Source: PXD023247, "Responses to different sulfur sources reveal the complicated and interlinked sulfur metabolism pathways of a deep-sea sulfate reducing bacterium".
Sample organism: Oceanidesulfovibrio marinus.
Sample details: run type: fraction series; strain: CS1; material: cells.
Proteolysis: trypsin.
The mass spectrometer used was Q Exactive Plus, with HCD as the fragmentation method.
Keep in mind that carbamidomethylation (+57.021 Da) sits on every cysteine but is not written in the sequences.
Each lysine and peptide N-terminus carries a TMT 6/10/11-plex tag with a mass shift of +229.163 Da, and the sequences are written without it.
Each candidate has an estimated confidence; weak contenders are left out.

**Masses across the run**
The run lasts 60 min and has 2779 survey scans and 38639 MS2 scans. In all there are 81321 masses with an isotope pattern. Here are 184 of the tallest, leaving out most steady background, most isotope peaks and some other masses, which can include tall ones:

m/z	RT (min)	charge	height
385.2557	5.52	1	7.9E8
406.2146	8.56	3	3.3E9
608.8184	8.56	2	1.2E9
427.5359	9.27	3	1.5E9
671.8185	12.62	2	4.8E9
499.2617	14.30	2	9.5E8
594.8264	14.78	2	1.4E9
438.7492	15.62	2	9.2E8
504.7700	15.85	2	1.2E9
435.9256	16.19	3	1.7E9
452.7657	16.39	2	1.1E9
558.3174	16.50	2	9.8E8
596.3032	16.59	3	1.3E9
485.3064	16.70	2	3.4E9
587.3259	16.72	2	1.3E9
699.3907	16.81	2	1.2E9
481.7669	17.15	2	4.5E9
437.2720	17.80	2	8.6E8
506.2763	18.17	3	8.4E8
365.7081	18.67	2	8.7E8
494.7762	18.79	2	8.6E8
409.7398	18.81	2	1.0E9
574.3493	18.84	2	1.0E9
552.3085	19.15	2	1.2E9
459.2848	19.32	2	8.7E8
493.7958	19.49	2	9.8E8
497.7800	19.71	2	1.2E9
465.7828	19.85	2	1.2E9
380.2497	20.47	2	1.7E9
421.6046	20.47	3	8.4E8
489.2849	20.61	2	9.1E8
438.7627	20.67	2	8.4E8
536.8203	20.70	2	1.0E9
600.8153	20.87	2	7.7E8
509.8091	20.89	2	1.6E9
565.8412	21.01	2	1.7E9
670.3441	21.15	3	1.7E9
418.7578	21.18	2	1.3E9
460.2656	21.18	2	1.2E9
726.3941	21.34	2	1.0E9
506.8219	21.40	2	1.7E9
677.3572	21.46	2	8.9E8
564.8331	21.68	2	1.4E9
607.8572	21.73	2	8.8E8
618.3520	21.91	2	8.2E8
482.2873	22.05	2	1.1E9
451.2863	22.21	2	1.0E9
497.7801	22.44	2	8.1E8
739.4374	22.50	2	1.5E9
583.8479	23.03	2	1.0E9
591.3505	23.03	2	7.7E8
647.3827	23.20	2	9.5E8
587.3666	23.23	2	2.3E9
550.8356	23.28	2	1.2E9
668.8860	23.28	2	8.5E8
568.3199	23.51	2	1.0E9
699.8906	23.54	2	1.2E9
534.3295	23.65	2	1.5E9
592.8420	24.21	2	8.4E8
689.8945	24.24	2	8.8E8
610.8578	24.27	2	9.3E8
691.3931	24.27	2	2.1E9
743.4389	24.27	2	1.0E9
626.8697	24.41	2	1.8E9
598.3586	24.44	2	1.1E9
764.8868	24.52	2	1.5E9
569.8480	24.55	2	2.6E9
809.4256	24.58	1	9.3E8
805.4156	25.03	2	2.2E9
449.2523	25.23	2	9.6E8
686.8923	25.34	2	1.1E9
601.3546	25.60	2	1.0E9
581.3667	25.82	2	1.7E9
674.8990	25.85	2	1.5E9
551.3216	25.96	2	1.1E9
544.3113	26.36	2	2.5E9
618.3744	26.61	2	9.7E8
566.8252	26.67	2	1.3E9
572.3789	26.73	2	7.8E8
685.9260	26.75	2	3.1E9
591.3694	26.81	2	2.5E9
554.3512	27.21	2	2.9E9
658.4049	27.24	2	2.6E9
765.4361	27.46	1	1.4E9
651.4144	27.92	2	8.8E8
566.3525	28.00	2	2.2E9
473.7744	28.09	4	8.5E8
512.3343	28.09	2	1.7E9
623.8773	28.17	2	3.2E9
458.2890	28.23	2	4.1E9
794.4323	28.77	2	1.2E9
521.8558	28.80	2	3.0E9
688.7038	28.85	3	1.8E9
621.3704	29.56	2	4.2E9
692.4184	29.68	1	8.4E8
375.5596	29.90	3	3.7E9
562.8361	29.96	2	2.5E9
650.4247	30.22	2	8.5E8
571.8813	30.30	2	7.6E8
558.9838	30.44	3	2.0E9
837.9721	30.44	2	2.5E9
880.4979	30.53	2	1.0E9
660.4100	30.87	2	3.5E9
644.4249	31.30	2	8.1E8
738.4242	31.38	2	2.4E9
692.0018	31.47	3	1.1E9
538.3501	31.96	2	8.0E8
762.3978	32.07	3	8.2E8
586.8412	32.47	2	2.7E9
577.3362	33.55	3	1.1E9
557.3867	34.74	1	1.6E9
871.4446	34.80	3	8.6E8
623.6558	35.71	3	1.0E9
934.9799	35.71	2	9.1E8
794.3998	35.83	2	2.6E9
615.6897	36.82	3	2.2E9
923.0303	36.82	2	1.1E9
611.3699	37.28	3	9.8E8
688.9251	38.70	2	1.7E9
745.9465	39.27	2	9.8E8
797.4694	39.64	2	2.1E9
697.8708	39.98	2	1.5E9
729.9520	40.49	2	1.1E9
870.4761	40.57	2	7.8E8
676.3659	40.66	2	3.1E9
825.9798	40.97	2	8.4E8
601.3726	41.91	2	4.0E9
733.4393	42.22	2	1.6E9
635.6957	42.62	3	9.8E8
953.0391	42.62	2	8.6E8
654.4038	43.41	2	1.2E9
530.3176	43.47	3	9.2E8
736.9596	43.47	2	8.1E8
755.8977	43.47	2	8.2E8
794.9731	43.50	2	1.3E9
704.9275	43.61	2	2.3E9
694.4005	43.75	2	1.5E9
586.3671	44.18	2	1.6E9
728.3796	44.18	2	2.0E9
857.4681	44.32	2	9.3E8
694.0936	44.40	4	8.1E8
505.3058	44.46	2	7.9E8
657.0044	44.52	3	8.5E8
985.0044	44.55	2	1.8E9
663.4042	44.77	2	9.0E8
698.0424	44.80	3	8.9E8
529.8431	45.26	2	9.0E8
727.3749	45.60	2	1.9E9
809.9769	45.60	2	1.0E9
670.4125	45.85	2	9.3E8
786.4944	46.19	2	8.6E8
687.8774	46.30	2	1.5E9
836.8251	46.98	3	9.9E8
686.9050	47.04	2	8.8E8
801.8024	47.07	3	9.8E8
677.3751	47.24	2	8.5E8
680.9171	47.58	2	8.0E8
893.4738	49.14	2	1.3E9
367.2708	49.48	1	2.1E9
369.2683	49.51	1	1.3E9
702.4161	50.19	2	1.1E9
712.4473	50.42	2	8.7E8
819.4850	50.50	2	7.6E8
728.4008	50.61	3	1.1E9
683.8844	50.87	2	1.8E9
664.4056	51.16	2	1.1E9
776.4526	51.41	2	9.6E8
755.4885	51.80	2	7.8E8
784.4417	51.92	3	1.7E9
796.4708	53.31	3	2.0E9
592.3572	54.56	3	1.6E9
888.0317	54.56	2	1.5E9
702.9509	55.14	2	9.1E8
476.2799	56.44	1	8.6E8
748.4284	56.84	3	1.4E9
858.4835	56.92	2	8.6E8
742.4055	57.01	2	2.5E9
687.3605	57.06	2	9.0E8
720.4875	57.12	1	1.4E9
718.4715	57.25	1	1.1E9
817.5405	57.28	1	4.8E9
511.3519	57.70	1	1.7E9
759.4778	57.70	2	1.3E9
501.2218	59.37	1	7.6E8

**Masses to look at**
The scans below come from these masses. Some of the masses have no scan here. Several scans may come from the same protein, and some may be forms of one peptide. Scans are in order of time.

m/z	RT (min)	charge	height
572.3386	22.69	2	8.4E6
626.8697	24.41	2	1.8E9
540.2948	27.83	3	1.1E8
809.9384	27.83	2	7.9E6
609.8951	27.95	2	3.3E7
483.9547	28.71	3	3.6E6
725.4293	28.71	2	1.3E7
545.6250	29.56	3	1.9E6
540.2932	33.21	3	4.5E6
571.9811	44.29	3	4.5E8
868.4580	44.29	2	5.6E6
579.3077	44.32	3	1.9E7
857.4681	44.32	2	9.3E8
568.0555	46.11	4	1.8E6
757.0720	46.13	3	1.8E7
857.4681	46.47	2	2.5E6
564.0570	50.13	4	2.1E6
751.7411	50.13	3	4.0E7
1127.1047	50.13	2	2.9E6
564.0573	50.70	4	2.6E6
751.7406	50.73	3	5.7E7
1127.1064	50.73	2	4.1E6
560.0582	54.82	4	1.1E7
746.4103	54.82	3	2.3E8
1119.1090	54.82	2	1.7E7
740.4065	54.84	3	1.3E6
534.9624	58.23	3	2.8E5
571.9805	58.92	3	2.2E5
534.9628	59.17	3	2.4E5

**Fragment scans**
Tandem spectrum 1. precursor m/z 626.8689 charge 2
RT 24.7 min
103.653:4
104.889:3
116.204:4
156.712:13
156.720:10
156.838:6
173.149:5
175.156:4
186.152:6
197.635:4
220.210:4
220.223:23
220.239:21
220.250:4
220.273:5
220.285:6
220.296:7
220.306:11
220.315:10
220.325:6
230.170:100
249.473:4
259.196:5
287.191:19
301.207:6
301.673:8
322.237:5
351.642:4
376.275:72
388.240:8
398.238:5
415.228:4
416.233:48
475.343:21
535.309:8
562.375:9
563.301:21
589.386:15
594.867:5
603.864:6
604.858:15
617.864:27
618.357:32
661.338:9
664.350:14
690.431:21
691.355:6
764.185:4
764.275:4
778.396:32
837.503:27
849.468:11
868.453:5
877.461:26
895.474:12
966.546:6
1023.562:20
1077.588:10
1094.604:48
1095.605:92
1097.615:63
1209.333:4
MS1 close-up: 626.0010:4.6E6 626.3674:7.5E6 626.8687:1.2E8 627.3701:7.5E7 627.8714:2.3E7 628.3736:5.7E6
Shortlist:
- GEFTNVK, 99%
Fragment assignments: intact tag 230.170; a1+ 259.196; b1+ 287.191; y1+ 376.275; a2+ 388.240; b2+ 416.233; y2+ 475.343; a3+ 535.309; b3+ 563.301; y3+ 589.386; parent-H2O++ 617.864; parent-NH3++ 618.357; b4+ 664.350; y4+ 690.431; b5+ 778.396; y5+ 837.503; a6+ 849.468; b6+ 877.461; y6+ 966.546

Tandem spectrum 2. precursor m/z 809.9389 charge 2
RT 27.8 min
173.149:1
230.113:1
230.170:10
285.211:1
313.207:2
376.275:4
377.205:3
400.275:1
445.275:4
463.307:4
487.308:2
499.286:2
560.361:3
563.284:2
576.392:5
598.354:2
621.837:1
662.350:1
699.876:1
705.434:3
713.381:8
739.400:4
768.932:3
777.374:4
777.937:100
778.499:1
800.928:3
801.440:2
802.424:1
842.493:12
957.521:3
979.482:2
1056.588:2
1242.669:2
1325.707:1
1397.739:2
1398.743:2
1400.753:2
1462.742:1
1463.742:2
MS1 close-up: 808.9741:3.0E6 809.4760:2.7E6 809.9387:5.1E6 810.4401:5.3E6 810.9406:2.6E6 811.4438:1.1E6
Shortlist:
- M[Oxidation]WVDHELSK, 99%
Fragment assignments: intact tag 230.170; y1+ 376.275; b1+ 377.205; y2+ 463.307; b2-CH4SO+ 499.286; b2+ 563.284; y3+ 576.392; b3-CH4SO+ 598.354; y8++ 621.837; b3+ 662.350; y4+ 705.434; b4-CH4SO+ 713.381; b4+ 777.374; parent-CH4SO++ 777.937; parent-H2O++ 800.928; y5+ 842.493; y6+ 957.521; b6-CH4SO+ 979.482; y7+ 1056.588; y8+ 1242.669

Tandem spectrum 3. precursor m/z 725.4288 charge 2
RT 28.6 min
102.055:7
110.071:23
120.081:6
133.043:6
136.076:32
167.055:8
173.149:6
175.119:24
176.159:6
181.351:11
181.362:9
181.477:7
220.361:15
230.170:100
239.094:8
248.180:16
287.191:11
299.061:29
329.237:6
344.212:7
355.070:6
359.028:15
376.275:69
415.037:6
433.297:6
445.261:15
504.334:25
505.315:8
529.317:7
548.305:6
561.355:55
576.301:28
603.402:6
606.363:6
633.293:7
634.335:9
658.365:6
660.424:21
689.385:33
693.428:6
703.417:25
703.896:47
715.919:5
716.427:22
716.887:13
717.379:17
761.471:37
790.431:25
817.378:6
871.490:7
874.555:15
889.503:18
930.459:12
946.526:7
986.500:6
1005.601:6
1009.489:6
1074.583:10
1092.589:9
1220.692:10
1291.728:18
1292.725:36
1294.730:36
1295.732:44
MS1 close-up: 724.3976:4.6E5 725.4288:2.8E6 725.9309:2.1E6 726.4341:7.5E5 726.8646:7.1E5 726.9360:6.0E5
Shortlist:
- GGTMITVGQK, 99%
Fragment assignments: intact tag 230.170; b1+ 287.191; b2+ 344.212; y1+ 376.275; b3+ 445.261; y2+ 504.334; a4+ 548.305; y3+ 561.355; b4+ 576.301; y4+ 660.424; b5+ 689.385; parent-H2O++ 716.427; y5+ 761.471; b6+ 790.431; b7-H2O+ 871.490; y6+ 874.555; b7+ 889.503; b8+ 946.526; y7+ 1005.601; b9+ 1074.583
Probable co-eluting peptide: DAIEEQALNENNVQK, charge 3, m/z 725.06; its peaks: b3+ 529.317; y3+ 603.402; b4+ 658.365; b7+ 986.500

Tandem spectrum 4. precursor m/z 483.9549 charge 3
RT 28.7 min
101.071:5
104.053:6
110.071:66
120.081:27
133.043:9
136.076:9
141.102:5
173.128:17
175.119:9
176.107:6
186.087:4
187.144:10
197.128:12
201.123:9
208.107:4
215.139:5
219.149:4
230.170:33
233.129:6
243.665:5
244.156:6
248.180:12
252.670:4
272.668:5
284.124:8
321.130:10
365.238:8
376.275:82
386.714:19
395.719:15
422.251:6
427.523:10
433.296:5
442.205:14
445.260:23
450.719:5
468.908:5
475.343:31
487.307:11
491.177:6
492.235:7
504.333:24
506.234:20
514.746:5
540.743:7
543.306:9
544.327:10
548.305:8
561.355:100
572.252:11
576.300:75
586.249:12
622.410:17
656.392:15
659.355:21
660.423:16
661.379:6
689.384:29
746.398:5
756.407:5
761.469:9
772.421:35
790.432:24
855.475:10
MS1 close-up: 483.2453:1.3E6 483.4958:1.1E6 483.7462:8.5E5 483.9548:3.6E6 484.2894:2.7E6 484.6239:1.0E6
The same neutral mass as scan 3, in a different charge state and at about the same time. The peaks in common include scan 3's b4+, b5+, b6+, y1+, y2+, y3+, y4+ and y5+.
Shortlist:
- GGTMITVGQK, 99%
Fragment assignments: Imm-Q 101.071; Imm-M 104.053; internal TV-CO 173.128; internal GQ 186.087; internal IT-CO 187.144; internal IT-H2O 197.128; internal TV 201.123; internal IT 215.139; intact tag 230.170; y2-NH3++ 244.156; y2++ 252.670; y3-NH3++ 272.668; y1+ 376.275; b3+ 445.260; y2-NH3+ 487.307; y2+ 504.333; y3-NH3+ 544.327; a4+ 548.305; y3+ 561.355; b4+ 576.300; y4+ 660.423; b5+ 689.384; y5+ 761.469; b6-H2O+ 772.421; b6+ 790.432

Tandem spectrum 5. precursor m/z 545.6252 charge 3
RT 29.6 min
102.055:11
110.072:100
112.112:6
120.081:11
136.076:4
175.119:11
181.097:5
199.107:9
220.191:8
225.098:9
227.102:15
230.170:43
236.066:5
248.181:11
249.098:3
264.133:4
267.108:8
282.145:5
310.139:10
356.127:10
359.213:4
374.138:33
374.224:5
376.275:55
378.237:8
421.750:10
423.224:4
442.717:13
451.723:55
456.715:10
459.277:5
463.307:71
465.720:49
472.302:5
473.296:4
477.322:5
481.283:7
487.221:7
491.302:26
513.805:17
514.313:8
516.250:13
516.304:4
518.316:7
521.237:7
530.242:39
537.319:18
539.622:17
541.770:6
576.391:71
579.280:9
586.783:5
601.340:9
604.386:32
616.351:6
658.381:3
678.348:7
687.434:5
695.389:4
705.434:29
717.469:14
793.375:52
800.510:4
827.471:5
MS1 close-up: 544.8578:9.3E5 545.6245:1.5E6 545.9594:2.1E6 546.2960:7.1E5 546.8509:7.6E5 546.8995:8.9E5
Compared with scan 2, the neutral mass is about 15.99 Da heavier. The peaks in common include scan 2's y1+, y2+, y3+ and y4+. Shifted by that mass: that scan's b2+ to 579.280, b3+ to 678.348, b4+ to 793.375.
Shortlist:
- MW[Dioxidation]VDHELSK, 60%
- M[Dioxidation]WVDHELSK, 30%
The fragments leave the site open.
Fragment assignments (first sequence): Imm-E 102.055; Imm-H 110.072; intact tag 230.170; internal HE-H2O 249.098; internal HE 267.108; y1+ 376.275; y5++ 421.750; b5-H2O++ 456.715; y2+ 463.307; b5++ 465.720; b6-H2O++ 521.237; b6++ 530.242; parent-H2O+++ 539.622; y3+ 576.391; b2+ 579.280; b7++ 586.783; b3+ 678.348; y4+ 705.434; b4+ 793.375

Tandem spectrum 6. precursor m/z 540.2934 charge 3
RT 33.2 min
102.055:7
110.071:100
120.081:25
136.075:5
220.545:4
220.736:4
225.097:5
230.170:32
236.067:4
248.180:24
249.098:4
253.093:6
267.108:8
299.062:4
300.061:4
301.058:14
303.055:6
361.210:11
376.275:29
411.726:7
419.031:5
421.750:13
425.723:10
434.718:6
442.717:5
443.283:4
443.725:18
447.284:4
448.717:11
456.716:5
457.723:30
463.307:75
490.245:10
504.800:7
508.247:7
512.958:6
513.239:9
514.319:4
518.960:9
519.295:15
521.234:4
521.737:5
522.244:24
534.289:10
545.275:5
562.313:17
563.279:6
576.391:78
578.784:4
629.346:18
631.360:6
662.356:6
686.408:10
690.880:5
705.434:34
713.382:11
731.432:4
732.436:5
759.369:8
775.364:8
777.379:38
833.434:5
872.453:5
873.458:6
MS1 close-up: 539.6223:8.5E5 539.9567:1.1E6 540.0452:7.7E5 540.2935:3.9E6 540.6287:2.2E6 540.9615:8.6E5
Same neutral mass as scan 2, at another charge, but 5 min later. Shared peaks include scan 2's b2+, b3+, b4+, y1+, y2+, y3+ and y4+.
Shortlist:
- M[Oxidation]WVDHELSK, 98%
Fragment assignments: Imm-E 102.055; Imm-H 110.071; internal DH-CO 225.097; intact tag 230.170; internal HE-H2O 249.098; internal DH 253.093; internal HE 267.108; y1+ 376.275; y5++ 421.750; b5-H2O++ 448.717; b5++ 457.723; y2+ 463.307; b6-H2O++ 513.239; parent-CH4SO+++ 518.960; parent-CH4SO+++ iso1 519.295; b6++ 522.244; parent-H2O+++ 534.289; b2-H2O+ 545.275; b2+ 563.279; y3+ 576.391; b7++ 578.784; b3+ 662.356; y4+ 705.434; b4-CH4SO+ 713.382; b4-H2O+ 759.369; b4+ 777.379

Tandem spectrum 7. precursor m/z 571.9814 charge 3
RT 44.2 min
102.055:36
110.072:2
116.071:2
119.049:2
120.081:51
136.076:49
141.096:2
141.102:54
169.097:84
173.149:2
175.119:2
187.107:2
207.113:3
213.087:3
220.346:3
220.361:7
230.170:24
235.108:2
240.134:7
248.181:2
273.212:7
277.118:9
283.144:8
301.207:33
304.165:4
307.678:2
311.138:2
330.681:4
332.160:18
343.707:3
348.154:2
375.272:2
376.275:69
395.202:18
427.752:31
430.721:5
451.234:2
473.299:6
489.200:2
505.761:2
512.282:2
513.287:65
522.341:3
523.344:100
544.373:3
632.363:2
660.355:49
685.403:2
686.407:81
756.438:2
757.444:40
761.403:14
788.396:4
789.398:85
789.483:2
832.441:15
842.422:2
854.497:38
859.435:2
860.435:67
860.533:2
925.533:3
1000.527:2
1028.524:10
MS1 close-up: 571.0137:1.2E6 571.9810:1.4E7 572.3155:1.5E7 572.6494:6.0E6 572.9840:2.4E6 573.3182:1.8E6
Shortlist:
- APDFEAPAYFK, 99%
Fragment assignments: Imm-E 102.055; Imm-F 120.081; Imm-Y 136.076; internal AP-CO 141.102; internal AP 169.097; internal AY-CO 207.113; internal PD 213.087; intact tag 230.170; internal AY 235.108; internal APA 240.134; a1+ 273.212; internal FE 277.118; internal YF-CO 283.144; b1+ 301.207; internal YF 311.138; internal PAY 332.160; y3++ 343.707; internal FEA 348.154; y1+ 376.275; y5++ 427.752; internal PDFE 489.200; b3+ 513.287; y2+ 523.344; a4+ 632.363; b4+ 660.355; y3+ 686.407; y4+ 757.444; a5+ 761.403; b5+ 789.398; a6+ 832.441; b6-H2O+ 842.422; y5+ 854.497; b6+ 860.435; y6+ 925.533; a8+ 1000.527; b8+ 1028.524

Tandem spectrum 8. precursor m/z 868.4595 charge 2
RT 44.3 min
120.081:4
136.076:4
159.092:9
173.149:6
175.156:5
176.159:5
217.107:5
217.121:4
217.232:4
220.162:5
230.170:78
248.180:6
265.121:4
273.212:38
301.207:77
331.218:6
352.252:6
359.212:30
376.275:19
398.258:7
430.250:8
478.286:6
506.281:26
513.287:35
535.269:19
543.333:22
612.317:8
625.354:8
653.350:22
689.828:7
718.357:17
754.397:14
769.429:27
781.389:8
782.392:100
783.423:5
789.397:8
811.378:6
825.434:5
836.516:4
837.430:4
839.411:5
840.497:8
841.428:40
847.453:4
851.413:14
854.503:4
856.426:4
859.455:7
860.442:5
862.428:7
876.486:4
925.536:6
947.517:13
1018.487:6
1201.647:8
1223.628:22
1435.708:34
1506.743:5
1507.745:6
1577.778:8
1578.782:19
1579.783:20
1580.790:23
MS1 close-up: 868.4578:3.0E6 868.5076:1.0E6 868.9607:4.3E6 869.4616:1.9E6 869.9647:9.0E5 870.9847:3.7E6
Against scan 7, the neutral mass is about 21.98 Da heavier. The peaks in common include scan 7's b1+, b3+, y1+, y5+ and y6+. Shifted by that mass: scan 7's b5+ to 811.378.
Shortlist:
- APDFEAPAYFK with a sodium ion in place of a proton (+21.982 Da); the site is not settled, 90%
Fragment assignments: Imm-F 120.081; Imm-Y 136.076; intact tag 230.170; a1+ 273.212; b1+ 301.207; y1+ 376.275; b2+ 398.258; b3+ 513.287; y8++ 612.317; y10++ 718.357; b5+ 811.378; y5+ 854.503; parent-H2O++ 859.455; y6+ 925.536; y8+ 1223.628; y10+ 1435.708

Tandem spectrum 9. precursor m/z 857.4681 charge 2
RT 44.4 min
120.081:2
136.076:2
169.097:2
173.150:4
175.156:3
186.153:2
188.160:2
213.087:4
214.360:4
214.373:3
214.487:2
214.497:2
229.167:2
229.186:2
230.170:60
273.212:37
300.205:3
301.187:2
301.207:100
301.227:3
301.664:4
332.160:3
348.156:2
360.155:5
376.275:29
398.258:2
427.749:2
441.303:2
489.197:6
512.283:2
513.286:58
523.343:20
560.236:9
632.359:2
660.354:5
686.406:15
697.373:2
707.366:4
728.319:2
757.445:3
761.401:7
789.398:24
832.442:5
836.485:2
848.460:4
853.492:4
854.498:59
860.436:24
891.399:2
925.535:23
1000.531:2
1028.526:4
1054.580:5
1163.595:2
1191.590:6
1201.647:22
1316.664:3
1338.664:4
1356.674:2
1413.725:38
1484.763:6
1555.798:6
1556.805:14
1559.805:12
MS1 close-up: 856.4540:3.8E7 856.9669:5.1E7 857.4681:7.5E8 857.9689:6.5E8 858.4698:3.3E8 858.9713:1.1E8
Same neutral mass as scan 7, at another charge and at about the same time. The peaks in common include scan 7's b8+, y1+, y2+, y3+, y4+, y5+, y5++ and y6+.
Shortlist:
- APDFEAPAYFK, 99%
Fragment assignments: Imm-F 120.081; Imm-Y 136.076; internal AP 169.097; internal PD 213.087; intact tag 230.170; a1+ 273.212; b1+ 301.207; internal PAY 332.160; internal FEA 348.156; internal PDF 360.155; y1+ 376.275; b2+ 398.258; y5++ 427.749; internal PDFE 489.197; b3+ 513.286; y2+ 523.343; internal PDFEA 560.236; a4+ 632.359; b4+ 660.354; y3+ 686.406; y10++ 707.366; y4+ 757.445; a5+ 761.401; b5+ 789.398; a6+ 832.442; parent-H2O++ 848.460; y5+ 854.498; b6+ 860.436; y6+ 925.535; a8+ 1000.531; b8+ 1028.526; y7+ 1054.580; a9+ 1163.595; b9+ 1191.590; y8+ 1201.647; y9+ 1316.664; b10+ 1338.664; y10+ 1413.725

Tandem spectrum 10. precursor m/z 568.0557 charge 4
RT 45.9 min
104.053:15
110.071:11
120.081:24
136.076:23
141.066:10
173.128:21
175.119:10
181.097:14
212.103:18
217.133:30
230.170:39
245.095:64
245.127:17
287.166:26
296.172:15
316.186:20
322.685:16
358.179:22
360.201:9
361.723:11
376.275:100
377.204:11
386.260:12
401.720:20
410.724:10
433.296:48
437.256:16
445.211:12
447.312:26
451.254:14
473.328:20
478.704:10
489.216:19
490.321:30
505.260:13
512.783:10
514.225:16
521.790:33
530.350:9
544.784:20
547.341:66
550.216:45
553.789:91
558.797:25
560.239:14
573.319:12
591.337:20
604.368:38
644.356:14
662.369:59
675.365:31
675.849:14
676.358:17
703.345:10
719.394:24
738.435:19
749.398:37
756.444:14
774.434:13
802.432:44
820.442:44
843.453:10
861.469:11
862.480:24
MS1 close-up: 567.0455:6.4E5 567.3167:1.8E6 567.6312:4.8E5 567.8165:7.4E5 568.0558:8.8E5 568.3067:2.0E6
Shortlist:
- M[Oxidation]ITAGTVPFPM[Oxidation]LSDGGGK, 99%
Fragment assignments: Imm-M 104.053; Imm-F 120.081; internal PF-CO 217.133; intact tag 230.170; internal PM[Oxidation] 245.095; internal PF 245.127; y5-H2O++ 322.685; internal PM[Oxidation]L 358.179; y1+ 376.275; b1+ 377.204; y2+ 433.296; internal PM[Oxidation]LS 445.211; internal PFPM[Oxidation] 489.216; y3+ 490.321; y8++ 505.260; y9-CH4SO++ 521.790; y9-H2O++ 544.784; y4+ 547.341; y9++ 553.789; internal PM[Oxidation]LSD 560.239; b3+ 591.337; b4-H2O+ 644.356; b4+ 662.369; y11++ 675.849; b5+ 719.394; y6+ 749.398; b6-CH4SO+ 756.444; b6-H2O+ 802.432; b6+ 820.442; y7+ 862.480

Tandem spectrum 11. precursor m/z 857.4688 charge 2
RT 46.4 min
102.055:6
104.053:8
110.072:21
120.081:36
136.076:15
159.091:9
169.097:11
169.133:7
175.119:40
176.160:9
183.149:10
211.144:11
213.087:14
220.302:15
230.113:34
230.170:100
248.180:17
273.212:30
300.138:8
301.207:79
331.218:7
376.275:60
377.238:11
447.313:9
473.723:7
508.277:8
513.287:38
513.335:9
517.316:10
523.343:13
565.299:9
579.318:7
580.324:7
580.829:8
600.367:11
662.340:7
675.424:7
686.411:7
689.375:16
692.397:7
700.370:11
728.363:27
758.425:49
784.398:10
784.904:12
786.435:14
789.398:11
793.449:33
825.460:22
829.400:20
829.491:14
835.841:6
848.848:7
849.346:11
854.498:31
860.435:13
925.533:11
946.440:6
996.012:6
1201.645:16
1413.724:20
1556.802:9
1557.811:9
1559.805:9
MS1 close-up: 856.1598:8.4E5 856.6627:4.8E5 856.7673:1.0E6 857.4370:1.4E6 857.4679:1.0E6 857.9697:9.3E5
The same neutral mass as scan 7, at another charge, but 2 min later. The peaks in common include that scan's b3+, b5+, b6+, y1+, y2+, y3+, y5+ and y6+.
Shortlist:
- APDFEAPAYFK, 99%
Fragment assignments: Imm-E 102.055; Imm-F 120.081; Imm-Y 136.076; intact tag 230.170; a1+ 273.212; b1+ 301.207; y1+ 376.275; b3+ 513.287; y2+ 523.343; y3+ 686.411; b5+ 789.398; y5+ 854.498; b6+ 860.435; y6+ 925.533; y8+ 1201.645; y10+ 1413.724

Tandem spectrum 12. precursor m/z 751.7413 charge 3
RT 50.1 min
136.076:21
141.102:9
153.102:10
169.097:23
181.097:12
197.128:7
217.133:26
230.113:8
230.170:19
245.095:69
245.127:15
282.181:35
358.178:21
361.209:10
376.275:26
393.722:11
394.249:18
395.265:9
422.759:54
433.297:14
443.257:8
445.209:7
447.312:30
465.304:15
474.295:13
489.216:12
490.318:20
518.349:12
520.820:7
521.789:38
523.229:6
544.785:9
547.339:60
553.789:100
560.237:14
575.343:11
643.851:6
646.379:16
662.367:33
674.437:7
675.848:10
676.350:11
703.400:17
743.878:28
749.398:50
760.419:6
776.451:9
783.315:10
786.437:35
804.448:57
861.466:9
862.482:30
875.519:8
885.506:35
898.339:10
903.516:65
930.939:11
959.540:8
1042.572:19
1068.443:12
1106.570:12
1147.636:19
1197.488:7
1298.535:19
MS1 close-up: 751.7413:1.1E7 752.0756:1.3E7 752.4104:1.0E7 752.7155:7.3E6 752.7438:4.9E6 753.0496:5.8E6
Against scan 10, the neutral mass is about 15.99 Da lighter. Recurring here: that scan's y1+, y2+, y3+, y4+, y6+, y7+, y9++ and y11++. Moved by the same mass: scan 10's b1+ to 361.209, b3+ to 575.343, b4+ to 646.379, b5+ to 703.400, b6+ to 804.448.
Shortlist:
- MITAGTVPFPM[Oxidation]LSDGGGK, 99%
Fragment assignments: internal VP 197.128; internal PF-CO 217.133; internal TAG 230.113; intact tag 230.170; internal PM[Oxidation] 245.095; internal PF 245.127; internal PM[Oxidation]L 358.178; b1+ 361.209; y1+ 376.275; y2+ 433.297; internal PM[Oxidation]LS 445.209; b2+ 474.295; internal PFPM[Oxidation] 489.216; y3+ 490.318; y9-CH4SO++ 521.789; y9-H2O++ 544.785; y4+ 547.339; y9++ 553.789; internal PM[Oxidation]LSD 560.237; b3+ 575.343; y11-CH4SO++ 643.851; b4+ 646.379; y5+ 662.367; y11++ 675.848; y11++ iso1 676.350; b5+ 703.400; y6+ 749.398; a6+ 776.451; b6-H2O+ 786.437; b6+ 804.448; y7+ 862.482; a7+ 875.519; b7-H2O+ 885.506; b7+ 903.516; y9-CH4SO+ 1042.572; y9+ 1106.570; b9+ 1147.636

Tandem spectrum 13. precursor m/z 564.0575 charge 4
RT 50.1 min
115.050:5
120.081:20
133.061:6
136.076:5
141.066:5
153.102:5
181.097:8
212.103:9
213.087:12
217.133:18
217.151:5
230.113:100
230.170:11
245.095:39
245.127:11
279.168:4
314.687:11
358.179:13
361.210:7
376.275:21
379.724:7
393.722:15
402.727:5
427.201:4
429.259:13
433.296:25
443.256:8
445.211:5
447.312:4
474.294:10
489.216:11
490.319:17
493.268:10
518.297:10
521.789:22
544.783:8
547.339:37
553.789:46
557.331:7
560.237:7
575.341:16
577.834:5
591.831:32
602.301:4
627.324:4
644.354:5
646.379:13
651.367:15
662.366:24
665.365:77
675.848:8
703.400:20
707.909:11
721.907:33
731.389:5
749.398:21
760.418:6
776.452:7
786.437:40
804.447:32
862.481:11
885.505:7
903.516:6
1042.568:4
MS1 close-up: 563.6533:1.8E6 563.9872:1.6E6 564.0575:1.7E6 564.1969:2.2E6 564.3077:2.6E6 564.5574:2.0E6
Same neutral mass as scan 12, at another charge and at about the same time. Recurring here: scan 12's y2+, y3+, y4+, y5+, y6+, y7+, y9++ and y11++.
Shortlist:
- MITAGTVPFPM[Oxidation]LSDGGGK, 99%
Fragment assignments: internal GG 115.050; Imm-F 120.081; internal TAG-H2O 212.103; internal PF-CO 217.133; y2++ 217.151; internal TAG 230.113; intact tag 230.170; internal PM[Oxidation] 245.095; internal PF 245.127; internal PM[Oxidation]L 358.179; b1+ 361.210; y1+ 376.275; y2+ 433.296; internal PM[Oxidation]LS 445.211; b2+ 474.294; internal PFPM[Oxidation] 489.216; y3+ 490.319; y9-CH4SO++ 521.789; y9-H2O++ 544.783; y4+ 547.339; y9++ 553.789; b3-H2O+ 557.331; internal PM[Oxidation]LSD 560.237; b3+ 575.341; internal PFPM[Oxidation]L 602.301; y10++ 627.324; y5-H2O+ 644.354; b4+ 646.379; y5+ 662.366; y11++ 675.848; b5+ 703.400; y6-H2O+ 731.389; y6+ 749.398; a6+ 776.452; b6-H2O+ 786.437; b6+ 804.447; y7+ 862.481; b7-H2O+ 885.505; b7+ 903.516; y9-CH4SO+ 1042.568

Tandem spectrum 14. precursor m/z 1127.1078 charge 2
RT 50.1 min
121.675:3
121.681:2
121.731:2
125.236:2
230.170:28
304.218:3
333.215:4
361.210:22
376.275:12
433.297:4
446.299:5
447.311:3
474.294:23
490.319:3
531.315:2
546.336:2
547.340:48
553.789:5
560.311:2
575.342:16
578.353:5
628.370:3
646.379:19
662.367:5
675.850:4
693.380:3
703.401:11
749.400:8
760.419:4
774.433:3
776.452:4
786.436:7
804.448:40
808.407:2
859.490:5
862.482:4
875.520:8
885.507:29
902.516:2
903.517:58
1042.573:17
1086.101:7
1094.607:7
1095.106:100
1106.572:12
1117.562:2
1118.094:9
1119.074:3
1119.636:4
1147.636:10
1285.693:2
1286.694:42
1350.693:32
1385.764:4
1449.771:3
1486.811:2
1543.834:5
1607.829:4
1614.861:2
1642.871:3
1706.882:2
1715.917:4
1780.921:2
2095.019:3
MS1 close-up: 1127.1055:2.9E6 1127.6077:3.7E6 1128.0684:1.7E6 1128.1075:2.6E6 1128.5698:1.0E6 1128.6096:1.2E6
Same neutral mass as scan 13, in a different charge state and at about the same time. The peaks in common include scan 13's y2+, y3+, y4+, y5+, y6+, y7+, y9++ and y11++.
Shortlist:
- MITAGTVPFPM[Oxidation]LSDGGGK, 99%
Fragment assignments: intact tag 230.170; a1+ 333.215; b1+ 361.210; y1+ 376.275; y2+ 433.297; a2+ 446.299; b2+ 474.294; y3+ 490.319; y4+ 547.340; y9++ 553.789; b3+ 575.342; b4-H2O+ 628.370; b4+ 646.379; y5+ 662.367; y11++ 675.850; b5+ 703.401; y6+ 749.400; a6+ 776.452; b6-H2O+ 786.436; b6+ 804.448; y7+ 862.482; a7+ 875.520; b7-H2O+ 885.507; b7+ 903.517; y9-CH4SO+ 1042.573; parent-CH4SO++ 1095.106; y9+ 1106.572; parent-H2O++ 1118.094; a9+ 1119.636; b9+ 1147.636; y11-CH4SO+ 1286.694; y11+ 1350.693; y12-CH4SO+ 1385.764; y12+ 1449.771; b12-H2O+ 1486.811; y14-CH4SO+ 1543.834; y14+ 1607.829; y15-CH4SO+ 1614.861; b14-CH4SO+ 1642.871; b14+ 1706.882; y16-CH4SO+ 1715.917

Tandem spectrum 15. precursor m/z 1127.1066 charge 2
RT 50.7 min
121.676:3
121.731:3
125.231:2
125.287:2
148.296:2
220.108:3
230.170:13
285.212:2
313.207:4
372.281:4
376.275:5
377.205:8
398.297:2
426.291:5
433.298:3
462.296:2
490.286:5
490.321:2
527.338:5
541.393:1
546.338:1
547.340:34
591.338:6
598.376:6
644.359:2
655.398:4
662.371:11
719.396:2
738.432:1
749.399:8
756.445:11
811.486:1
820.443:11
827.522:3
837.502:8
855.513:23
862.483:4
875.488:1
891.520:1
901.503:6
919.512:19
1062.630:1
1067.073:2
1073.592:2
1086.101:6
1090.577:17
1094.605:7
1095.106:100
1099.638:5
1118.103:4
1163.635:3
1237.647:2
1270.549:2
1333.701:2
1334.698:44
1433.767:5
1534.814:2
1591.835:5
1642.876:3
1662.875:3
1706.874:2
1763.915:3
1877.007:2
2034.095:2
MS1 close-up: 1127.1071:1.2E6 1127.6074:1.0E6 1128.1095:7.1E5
Same neutral mass as scan 13, in a different charge state. A modification may sit on another residue here, which would move the fragments between the two sites. Recurring here: scan 13's y1+, y2+, y3+, y4+, y6+ and y7+.
Shortlist:
- M[Oxidation]ITAGTVPFPMLSDGGGK, 99%
Fragment assignments: intact tag 230.170; y1+ 376.275; b1+ 377.205; b2-CH4SO+ 426.291; y2+ 433.298; a2+ 462.296; b2+ 490.286; y3+ 490.321; b3-CH4SO+ 527.338; y4+ 547.340; b3+ 591.338; b4-CH4SO+ 598.376; b4-H2O+ 644.359; b5-CH4SO+ 655.398; b4+ 662.371; b5+ 719.396; y6+ 749.399; b6-CH4SO+ 756.445; b6+ 820.443; b7-CH4SO+ 855.513; y7+ 862.483; a7+ 891.520; b7-H2O+ 901.503; b7+ 919.512; y9+ 1090.577; parent-CH4SO++ 1095.106; b9-CH4SO+ 1099.638; parent-H2O++ 1118.103; b9+ 1163.635; y10+ 1237.647; y11+ 1334.698; y12+ 1433.767; y13+ 1534.814; b13+ 1591.835; b14-CH4SO+ 1642.876; y15+ 1662.875; b14+ 1706.874; y17+ 1877.007

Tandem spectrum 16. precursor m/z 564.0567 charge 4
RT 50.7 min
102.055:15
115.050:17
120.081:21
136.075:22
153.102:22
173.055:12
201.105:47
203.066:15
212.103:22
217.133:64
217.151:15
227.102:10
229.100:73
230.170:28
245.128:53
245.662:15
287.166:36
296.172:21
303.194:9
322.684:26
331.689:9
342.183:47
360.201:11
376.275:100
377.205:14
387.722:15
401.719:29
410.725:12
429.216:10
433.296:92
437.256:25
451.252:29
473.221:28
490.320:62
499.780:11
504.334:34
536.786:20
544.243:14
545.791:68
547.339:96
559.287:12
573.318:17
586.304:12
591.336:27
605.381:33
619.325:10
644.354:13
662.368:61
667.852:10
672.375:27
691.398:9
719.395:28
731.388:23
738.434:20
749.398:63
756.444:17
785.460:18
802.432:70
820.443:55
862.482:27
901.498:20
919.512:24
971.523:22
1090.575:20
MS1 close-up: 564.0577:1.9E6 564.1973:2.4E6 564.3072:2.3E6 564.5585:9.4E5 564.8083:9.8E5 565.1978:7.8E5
Same neutral mass as scan 15, at another charge and at about the same time. The peaks in common include scan 15's b7+, y1+, y2+, y3+, y4+, y6+, y7+ and y9+.
Shortlist:
- M[Oxidation]ITAGTVPFPMLSDGGGK, 99%
Fragment assignments: internal GG 115.050; Imm-F 120.081; internal DG 173.055; internal PM-CO 201.105; internal SD 203.066; internal PF-CO 217.133; y2++ 217.151; internal PM 229.100; intact tag 230.170; internal PF 245.128; y3++ 245.662; y5-H2O++ 322.684; y5++ 331.689; internal PFP 342.183; y1+ 376.275; b1+ 377.205; internal PMLS 429.216; y2+ 433.296; internal PFPM 473.221; y3+ 490.320; y9-H2O++ 536.786; internal PMLSD 544.243; y9++ 545.791; y4+ 547.339; internal PFPML 586.304; b3+ 591.336; y10++ 619.325; b4+ 662.368; y11++ 667.852; a5+ 691.398; b5+ 719.395; y6-H2O+ 731.388; y6+ 749.398; b6-CH4SO+ 756.444; b6-H2O+ 802.432; b6+ 820.443; y7+ 862.482; b7-H2O+ 901.498; b7+ 919.512; y9+ 1090.575

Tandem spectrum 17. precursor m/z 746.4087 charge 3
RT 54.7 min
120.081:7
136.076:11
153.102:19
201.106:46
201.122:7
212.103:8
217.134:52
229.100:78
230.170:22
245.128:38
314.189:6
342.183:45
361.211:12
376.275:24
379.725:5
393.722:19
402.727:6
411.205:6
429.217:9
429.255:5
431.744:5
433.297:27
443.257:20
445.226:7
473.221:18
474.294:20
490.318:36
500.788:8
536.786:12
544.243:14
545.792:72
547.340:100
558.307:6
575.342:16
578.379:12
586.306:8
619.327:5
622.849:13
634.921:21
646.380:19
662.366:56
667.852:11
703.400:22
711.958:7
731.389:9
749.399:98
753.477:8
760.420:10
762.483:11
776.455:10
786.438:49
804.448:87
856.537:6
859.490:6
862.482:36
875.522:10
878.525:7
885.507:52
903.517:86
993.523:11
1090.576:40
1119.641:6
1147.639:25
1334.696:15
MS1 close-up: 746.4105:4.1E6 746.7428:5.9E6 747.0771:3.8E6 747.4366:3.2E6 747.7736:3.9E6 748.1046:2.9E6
Against scan 16, the neutral mass is about 15.99 Da lighter. Recurring here: scan 16's y3+, y4+, y6+, y7+, y9+, y9++, y10++ and y11++. Moved by the same mass: scan 16's b1+ to 361.211, b3+ to 575.342, b4+ to 646.380, b5+ to 703.400, b6+ to 804.448.
Shortlist:
- MITAGTVPFPMLSDGGGK, 99%
Fragment assignments: Imm-F 120.081; internal PM-CO 201.106; internal TV 201.122; internal PF-CO 217.134; internal PM 229.100; intact tag 230.170; internal PF 245.128; internal PFP 342.183; b1+ 361.211; y1+ 376.275; internal PMLS 429.217; y7++ 431.744; y2+ 433.297; internal PFPM 473.221; b2+ 474.294; y3+ 490.318; y9-H2O++ 536.786; internal PMLSD 544.243; y9++ 545.792; y4+ 547.340; b3+ 575.342; internal PFPML 586.306; y10++ 619.327; b4+ 646.380; y5+ 662.366; y11++ 667.852; b5+ 703.400; y6-H2O+ 731.389; y6+ 749.399; a6+ 776.455; b6-H2O+ 786.438; b6+ 804.448; y7+ 862.482; a7+ 875.522; b7-H2O+ 885.507; b7+ 903.517; y8+ 993.523; y9+ 1090.576; a9+ 1119.641; b9+ 1147.639; y11+ 1334.696

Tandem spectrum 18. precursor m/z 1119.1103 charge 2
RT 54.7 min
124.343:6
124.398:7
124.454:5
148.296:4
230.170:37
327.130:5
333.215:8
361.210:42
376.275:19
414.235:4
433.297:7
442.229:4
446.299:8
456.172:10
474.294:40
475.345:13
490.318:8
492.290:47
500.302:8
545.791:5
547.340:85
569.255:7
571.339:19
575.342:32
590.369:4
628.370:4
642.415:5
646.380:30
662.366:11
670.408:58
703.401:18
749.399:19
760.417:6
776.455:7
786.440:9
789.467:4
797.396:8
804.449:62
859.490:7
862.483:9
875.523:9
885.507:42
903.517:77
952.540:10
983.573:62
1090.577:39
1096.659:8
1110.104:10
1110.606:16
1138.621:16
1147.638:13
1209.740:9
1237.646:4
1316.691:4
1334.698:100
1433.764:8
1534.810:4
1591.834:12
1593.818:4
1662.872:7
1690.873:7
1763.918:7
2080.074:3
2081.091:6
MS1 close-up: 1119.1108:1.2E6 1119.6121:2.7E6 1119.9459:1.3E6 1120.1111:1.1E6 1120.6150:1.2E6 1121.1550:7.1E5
Same neutral mass as scan 17, in a different charge state and at about the same time. Shared peaks include that scan's y3+, y4+, y5+, y6+, y7+, y9+, y9++ and y11+.
Shortlist:
- MITAGTVPFPMLSDGGGK, 99%
Fragment assignments: intact tag 230.170; a1+ 333.215; b1+ 361.210; y1+ 376.275; y2+ 433.297; a2+ 446.299; b2+ 474.294; y3+ 490.318; y9++ 545.791; y4+ 547.340; b3+ 575.342; b4-H2O+ 628.370; b4+ 646.380; y5+ 662.366; b5+ 703.401; y6+ 749.399; a6+ 776.455; b6-H2O+ 786.440; b6+ 804.449; y7+ 862.483; a7+ 875.523; b7-H2O+ 885.507; b7+ 903.517; y9+ 1090.577; parent-H2O++ 1110.104; parent-H2O++ iso1 1110.606; b9+ 1147.638; y10+ 1237.646; y11-H2O+ 1316.691; y11+ 1334.698; y12+ 1433.764; y13+ 1534.810; y14+ 1591.834; y15+ 1662.872; b14+ 1690.873; y16+ 1763.918

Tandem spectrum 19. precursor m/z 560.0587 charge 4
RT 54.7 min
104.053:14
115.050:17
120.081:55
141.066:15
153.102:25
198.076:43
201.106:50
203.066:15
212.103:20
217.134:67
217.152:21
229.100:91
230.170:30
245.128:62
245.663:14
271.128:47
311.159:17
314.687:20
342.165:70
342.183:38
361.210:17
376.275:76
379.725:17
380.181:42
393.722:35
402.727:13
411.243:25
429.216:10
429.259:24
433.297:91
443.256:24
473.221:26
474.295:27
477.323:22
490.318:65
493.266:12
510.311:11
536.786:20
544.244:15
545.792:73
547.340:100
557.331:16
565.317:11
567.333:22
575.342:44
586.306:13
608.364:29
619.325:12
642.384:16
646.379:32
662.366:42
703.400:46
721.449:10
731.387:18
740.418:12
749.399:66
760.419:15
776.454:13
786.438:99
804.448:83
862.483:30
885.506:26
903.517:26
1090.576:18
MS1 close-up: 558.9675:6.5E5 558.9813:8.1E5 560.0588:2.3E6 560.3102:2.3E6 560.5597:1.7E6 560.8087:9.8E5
The same neutral mass as scan 18, at another charge and at about the same time. Shared peaks include that scan's y2+, y3+, y4+, y5+, y6+, y7+, y9+ and y9++.
Shortlist:
- MITAGTVPFPMLSDGGGK, 99%
Fragment assignments: Imm-M 104.053; internal GG 115.050; Imm-F 120.081; internal PM-CO 201.106; internal SD 203.066; internal PF-CO 217.134; y2++ 217.152; internal PM 229.100; intact tag 230.170; internal PF 245.128; y3++ 245.663; internal PFP 342.183; b1+ 361.210; y1+ 376.275; internal PMLS 429.216; y2+ 433.297; internal PFPM 473.221; b2+ 474.295; y3+ 490.318; y9-H2O++ 536.786; internal PMLSD 544.244; y9++ 545.792; y4+ 547.340; b3-H2O+ 557.331; b3+ 575.342; internal PFPML 586.306; y10++ 619.325; b4+ 646.379; y5+ 662.366; b5+ 703.400; y6-H2O+ 731.387; y6+ 749.399; a6+ 776.454; b6-H2O+ 786.438; b6+ 804.448; y7+ 862.483; b7-H2O+ 885.506; b7+ 903.517; y9+ 1090.576

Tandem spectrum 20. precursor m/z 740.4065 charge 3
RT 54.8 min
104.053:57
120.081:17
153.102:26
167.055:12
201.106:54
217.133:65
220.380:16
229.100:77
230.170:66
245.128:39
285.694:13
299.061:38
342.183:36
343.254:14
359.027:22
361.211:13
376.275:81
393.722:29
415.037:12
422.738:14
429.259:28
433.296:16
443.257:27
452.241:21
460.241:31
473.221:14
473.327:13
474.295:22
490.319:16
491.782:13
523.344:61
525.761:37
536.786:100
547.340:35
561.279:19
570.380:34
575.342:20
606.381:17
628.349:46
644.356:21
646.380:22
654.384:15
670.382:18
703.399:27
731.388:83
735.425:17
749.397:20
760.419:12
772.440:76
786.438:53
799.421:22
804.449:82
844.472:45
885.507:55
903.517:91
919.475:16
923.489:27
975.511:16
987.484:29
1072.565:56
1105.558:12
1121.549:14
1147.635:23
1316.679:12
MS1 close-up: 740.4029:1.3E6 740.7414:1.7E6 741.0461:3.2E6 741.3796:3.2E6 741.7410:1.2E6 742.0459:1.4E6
Compared with scan 17, this peptide measures about 18.01 Da lighter. Shared peaks include that scan's b5+, b6+, b7+, b9+, y1+, y2+, y3+ and y4+. Shifted by that mass, divided by the ion's charge: that scan's y5+ to 644.356, y6+ to 731.388, y7+ to 844.472, y7++ to 422.738, y8+ to 975.511.
Shortlist:
- MITAGTVPFPMLSD[Dehydrated]GGGK, 85%
- MITAGTVPFPMLS[Dehydrated]DGGGK, 5%
The fragments leave the site open.
Fragment assignments (first sequence): Imm-M 104.053; Imm-F 120.081; internal PM-CO 201.106; internal PF-CO 217.133; internal PM 229.100; intact tag 230.170; internal PF 245.128; internal PFP 342.183; b1+ 361.211; y1+ 376.275; y7++ 422.738; y2+ 433.296; internal PFPM 473.221; b2+ 474.295; y3+ 490.319; y9++ 536.786; y4+ 547.340; b3+ 575.342; y5+ 644.356; b4+ 646.380; b5+ 703.399; y6+ 731.388; b6-H2O+ 786.438; b6+ 804.449; y7+ 844.472; b7-H2O+ 885.507; b7+ 903.517; y8+ 975.511; y9+ 1072.565; b9+ 1147.635; y11+ 1316.679

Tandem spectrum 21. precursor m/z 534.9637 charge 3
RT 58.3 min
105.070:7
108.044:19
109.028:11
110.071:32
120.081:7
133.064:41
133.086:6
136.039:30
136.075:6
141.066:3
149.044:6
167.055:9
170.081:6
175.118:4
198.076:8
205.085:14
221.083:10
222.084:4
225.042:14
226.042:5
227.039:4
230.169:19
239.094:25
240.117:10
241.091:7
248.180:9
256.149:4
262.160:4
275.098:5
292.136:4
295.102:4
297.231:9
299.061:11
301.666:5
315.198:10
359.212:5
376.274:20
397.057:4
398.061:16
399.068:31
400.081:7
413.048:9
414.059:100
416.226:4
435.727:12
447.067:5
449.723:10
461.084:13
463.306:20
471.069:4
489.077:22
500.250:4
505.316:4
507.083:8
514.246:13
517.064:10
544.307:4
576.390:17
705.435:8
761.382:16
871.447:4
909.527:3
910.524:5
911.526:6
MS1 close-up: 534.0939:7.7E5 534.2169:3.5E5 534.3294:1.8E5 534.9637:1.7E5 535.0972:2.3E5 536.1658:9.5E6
Relative to scan 6, this peptide measures about 15.99 Da lighter. Shared peaks include that scan's y1+, y2+, y3+ and y4+. Shifted by that mass, divided by the ion's charge: scan 6's b4+ to 761.382, b5++ to 449.723, b6++ to 514.246.
Shortlist:
- MWVDHELSK, 98%
Fragment assignments: Imm-H 110.071; intact tag 230.169; y1+ 376.274; b5++ 449.723; y2+ 463.306; b6++ 514.246; y3+ 576.390; y4+ 705.435; b4+ 761.382

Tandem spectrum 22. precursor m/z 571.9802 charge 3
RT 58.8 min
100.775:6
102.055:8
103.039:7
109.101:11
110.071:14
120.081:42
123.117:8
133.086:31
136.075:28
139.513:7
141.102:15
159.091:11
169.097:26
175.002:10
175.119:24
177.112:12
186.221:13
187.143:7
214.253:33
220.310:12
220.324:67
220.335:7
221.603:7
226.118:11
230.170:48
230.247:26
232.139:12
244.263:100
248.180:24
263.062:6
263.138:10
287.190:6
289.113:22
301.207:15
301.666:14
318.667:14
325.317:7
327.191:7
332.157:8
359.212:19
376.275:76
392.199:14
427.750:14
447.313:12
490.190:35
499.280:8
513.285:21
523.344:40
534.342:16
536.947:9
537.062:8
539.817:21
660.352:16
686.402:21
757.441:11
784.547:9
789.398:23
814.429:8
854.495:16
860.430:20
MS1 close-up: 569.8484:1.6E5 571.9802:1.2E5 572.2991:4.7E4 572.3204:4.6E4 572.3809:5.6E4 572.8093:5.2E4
Same neutral mass as scan 9, at another charge, but 14 min later. The peaks in common include that scan's b5+, b6+, y1+, y2+, y3+, y4+, y5+ and y5++.
Shortlist:
- APDFEAPAYFK, 99%
Fragment assignments: Imm-E 102.055; Imm-F 120.081; Imm-Y 136.075; intact tag 230.170; b1+ 301.207; internal PAY 332.157; y1+ 376.275; y5++ 427.750; b3+ 513.285; y2+ 523.344; b4+ 660.352; y3+ 686.402; y4+ 757.441; b5+ 789.398; y5+ 854.495; b6+ 860.430

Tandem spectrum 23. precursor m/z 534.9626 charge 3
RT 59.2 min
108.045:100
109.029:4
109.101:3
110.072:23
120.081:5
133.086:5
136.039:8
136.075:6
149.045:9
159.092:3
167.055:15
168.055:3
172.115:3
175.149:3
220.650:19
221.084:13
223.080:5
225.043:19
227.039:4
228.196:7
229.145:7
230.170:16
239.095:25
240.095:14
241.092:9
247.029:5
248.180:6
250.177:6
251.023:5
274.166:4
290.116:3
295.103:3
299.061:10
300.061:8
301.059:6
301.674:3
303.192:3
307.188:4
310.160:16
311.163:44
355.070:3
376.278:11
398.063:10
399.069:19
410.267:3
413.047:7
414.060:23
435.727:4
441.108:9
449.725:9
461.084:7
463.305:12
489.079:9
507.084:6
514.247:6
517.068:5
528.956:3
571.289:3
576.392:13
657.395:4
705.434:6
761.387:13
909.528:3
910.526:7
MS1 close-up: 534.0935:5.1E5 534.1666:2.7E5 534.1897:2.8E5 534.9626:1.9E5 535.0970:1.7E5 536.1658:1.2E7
Same precursor as scan 21. Shared peaks include scan 21's b4+, b5++, b6++, y1+, y2+, y3+ and y4+.
Shortlist:
- MWVDHELSK, 98%
Fragment assignments: Imm-H 110.072; Imm-W 159.092; intact tag 230.170; y1+ 376.278; b5++ 449.725; y2+ 463.305; b6++ 514.247; parent-H2O+++ 528.956; y3+ 576.392; y4+ 705.434; b4+ 761.387

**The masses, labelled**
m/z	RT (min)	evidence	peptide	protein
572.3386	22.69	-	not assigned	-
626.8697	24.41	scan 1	GEFTNVK	Alkyl hydroperoxide reductase C (A0A6P1ZCI2)
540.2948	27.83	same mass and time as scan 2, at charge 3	M[Oxidation]WVDHELSK	Alkyl hydroperoxide reductase C (A0A6P1ZCI2)
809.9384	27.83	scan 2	M[Oxidation]WVDHELSK	Alkyl hydroperoxide reductase C (A0A6P1ZCI2)
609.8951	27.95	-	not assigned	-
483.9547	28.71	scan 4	GGTMITVGQK	Alkyl hydroperoxide reductase C (A0A6P1ZCI2)
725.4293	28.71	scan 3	GGTMITVGQK	Alkyl hydroperoxide reductase C (A0A6P1ZCI2)
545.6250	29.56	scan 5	MW[Dioxidation]VDHELSK (site uncertain)	Alkyl hydroperoxide reductase C (A0A6P1ZCI2)
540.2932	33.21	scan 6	M[Oxidation]WVDHELSK	Alkyl hydroperoxide reductase C (A0A6P1ZCI2)
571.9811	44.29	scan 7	APDFEAPAYFK	Alkyl hydroperoxide reductase C (A0A6P1ZCI2)
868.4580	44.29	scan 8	APDFEAPAYFK, carrying a sodium ion in place of a proton (+21.982 Da) at an undetermined site	Alkyl hydroperoxide reductase C (A0A6P1ZCI2)
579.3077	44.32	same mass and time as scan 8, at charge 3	APDFEAPAYFK + a sodium ion in place of a proton (+21.982 Da) (site open)	Alkyl hydroperoxide reductase C (A0A6P1ZCI2)
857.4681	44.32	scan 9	APDFEAPAYFK	Alkyl hydroperoxide reductase C (A0A6P1ZCI2)
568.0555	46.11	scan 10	M[Oxidation]ITAGTVPFPM[Oxidation]LSDGGGK	Alkyl hydroperoxide reductase C (A0A6P1ZCI2)
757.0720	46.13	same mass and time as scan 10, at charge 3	M[Oxidation]ITAGTVPFPM[Oxidation]LSDGGGK	Alkyl hydroperoxide reductase C (A0A6P1ZCI2)
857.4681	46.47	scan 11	APDFEAPAYFK	Alkyl hydroperoxide reductase C (A0A6P1ZCI2)
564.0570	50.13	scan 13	MITAGTVPFPM[Oxidation]LSDGGGK	Alkyl hydroperoxide reductase C (A0A6P1ZCI2)
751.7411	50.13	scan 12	MITAGTVPFPM[Oxidation]LSDGGGK	Alkyl hydroperoxide reductase C (A0A6P1ZCI2)
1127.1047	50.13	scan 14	MITAGTVPFPM[Oxidation]LSDGGGK	Alkyl hydroperoxide reductase C (A0A6P1ZCI2)
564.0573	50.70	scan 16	M[Oxidation]ITAGTVPFPMLSDGGGK	Alkyl hydroperoxide reductase C (A0A6P1ZCI2)
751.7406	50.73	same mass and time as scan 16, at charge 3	M[Oxidation]ITAGTVPFPMLSDGGGK	Alkyl hydroperoxide reductase C (A0A6P1ZCI2)
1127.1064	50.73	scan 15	M[Oxidation]ITAGTVPFPMLSDGGGK	Alkyl hydroperoxide reductase C (A0A6P1ZCI2)
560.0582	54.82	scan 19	MITAGTVPFPMLSDGGGK	Alkyl hydroperoxide reductase C (A0A6P1ZCI2)
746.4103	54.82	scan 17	MITAGTVPFPMLSDGGGK	Alkyl hydroperoxide reductase C (A0A6P1ZCI2)
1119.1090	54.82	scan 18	MITAGTVPFPMLSDGGGK	Alkyl hydroperoxide reductase C (A0A6P1ZCI2)
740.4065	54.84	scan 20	MITAGTVPFPMLSD[Dehydrated]GGGK (site uncertain)	Alkyl hydroperoxide reductase C (A0A6P1ZCI2)
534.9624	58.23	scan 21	MWVDHELSK	Alkyl hydroperoxide reductase C (A0A6P1ZCI2)
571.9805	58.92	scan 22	APDFEAPAYFK	Alkyl hydroperoxide reductase C (A0A6P1ZCI2)
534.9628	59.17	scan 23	MWVDHELSK	Alkyl hydroperoxide reductase C (A0A6P1ZCI2)

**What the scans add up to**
- Scans 1, 2, 3, 4, 5, 6, 7, 8, 9, 10, 11, 12, 13, 14, 15, 16, 17, 18, 19, 20, 21, 22 and 23: 5 peptides of Alkyl hydroperoxide reductase C (DQK91_16965, A0A6P1ZCI2). These scans cover residues 36-63 and 119-145 of its 241 residues.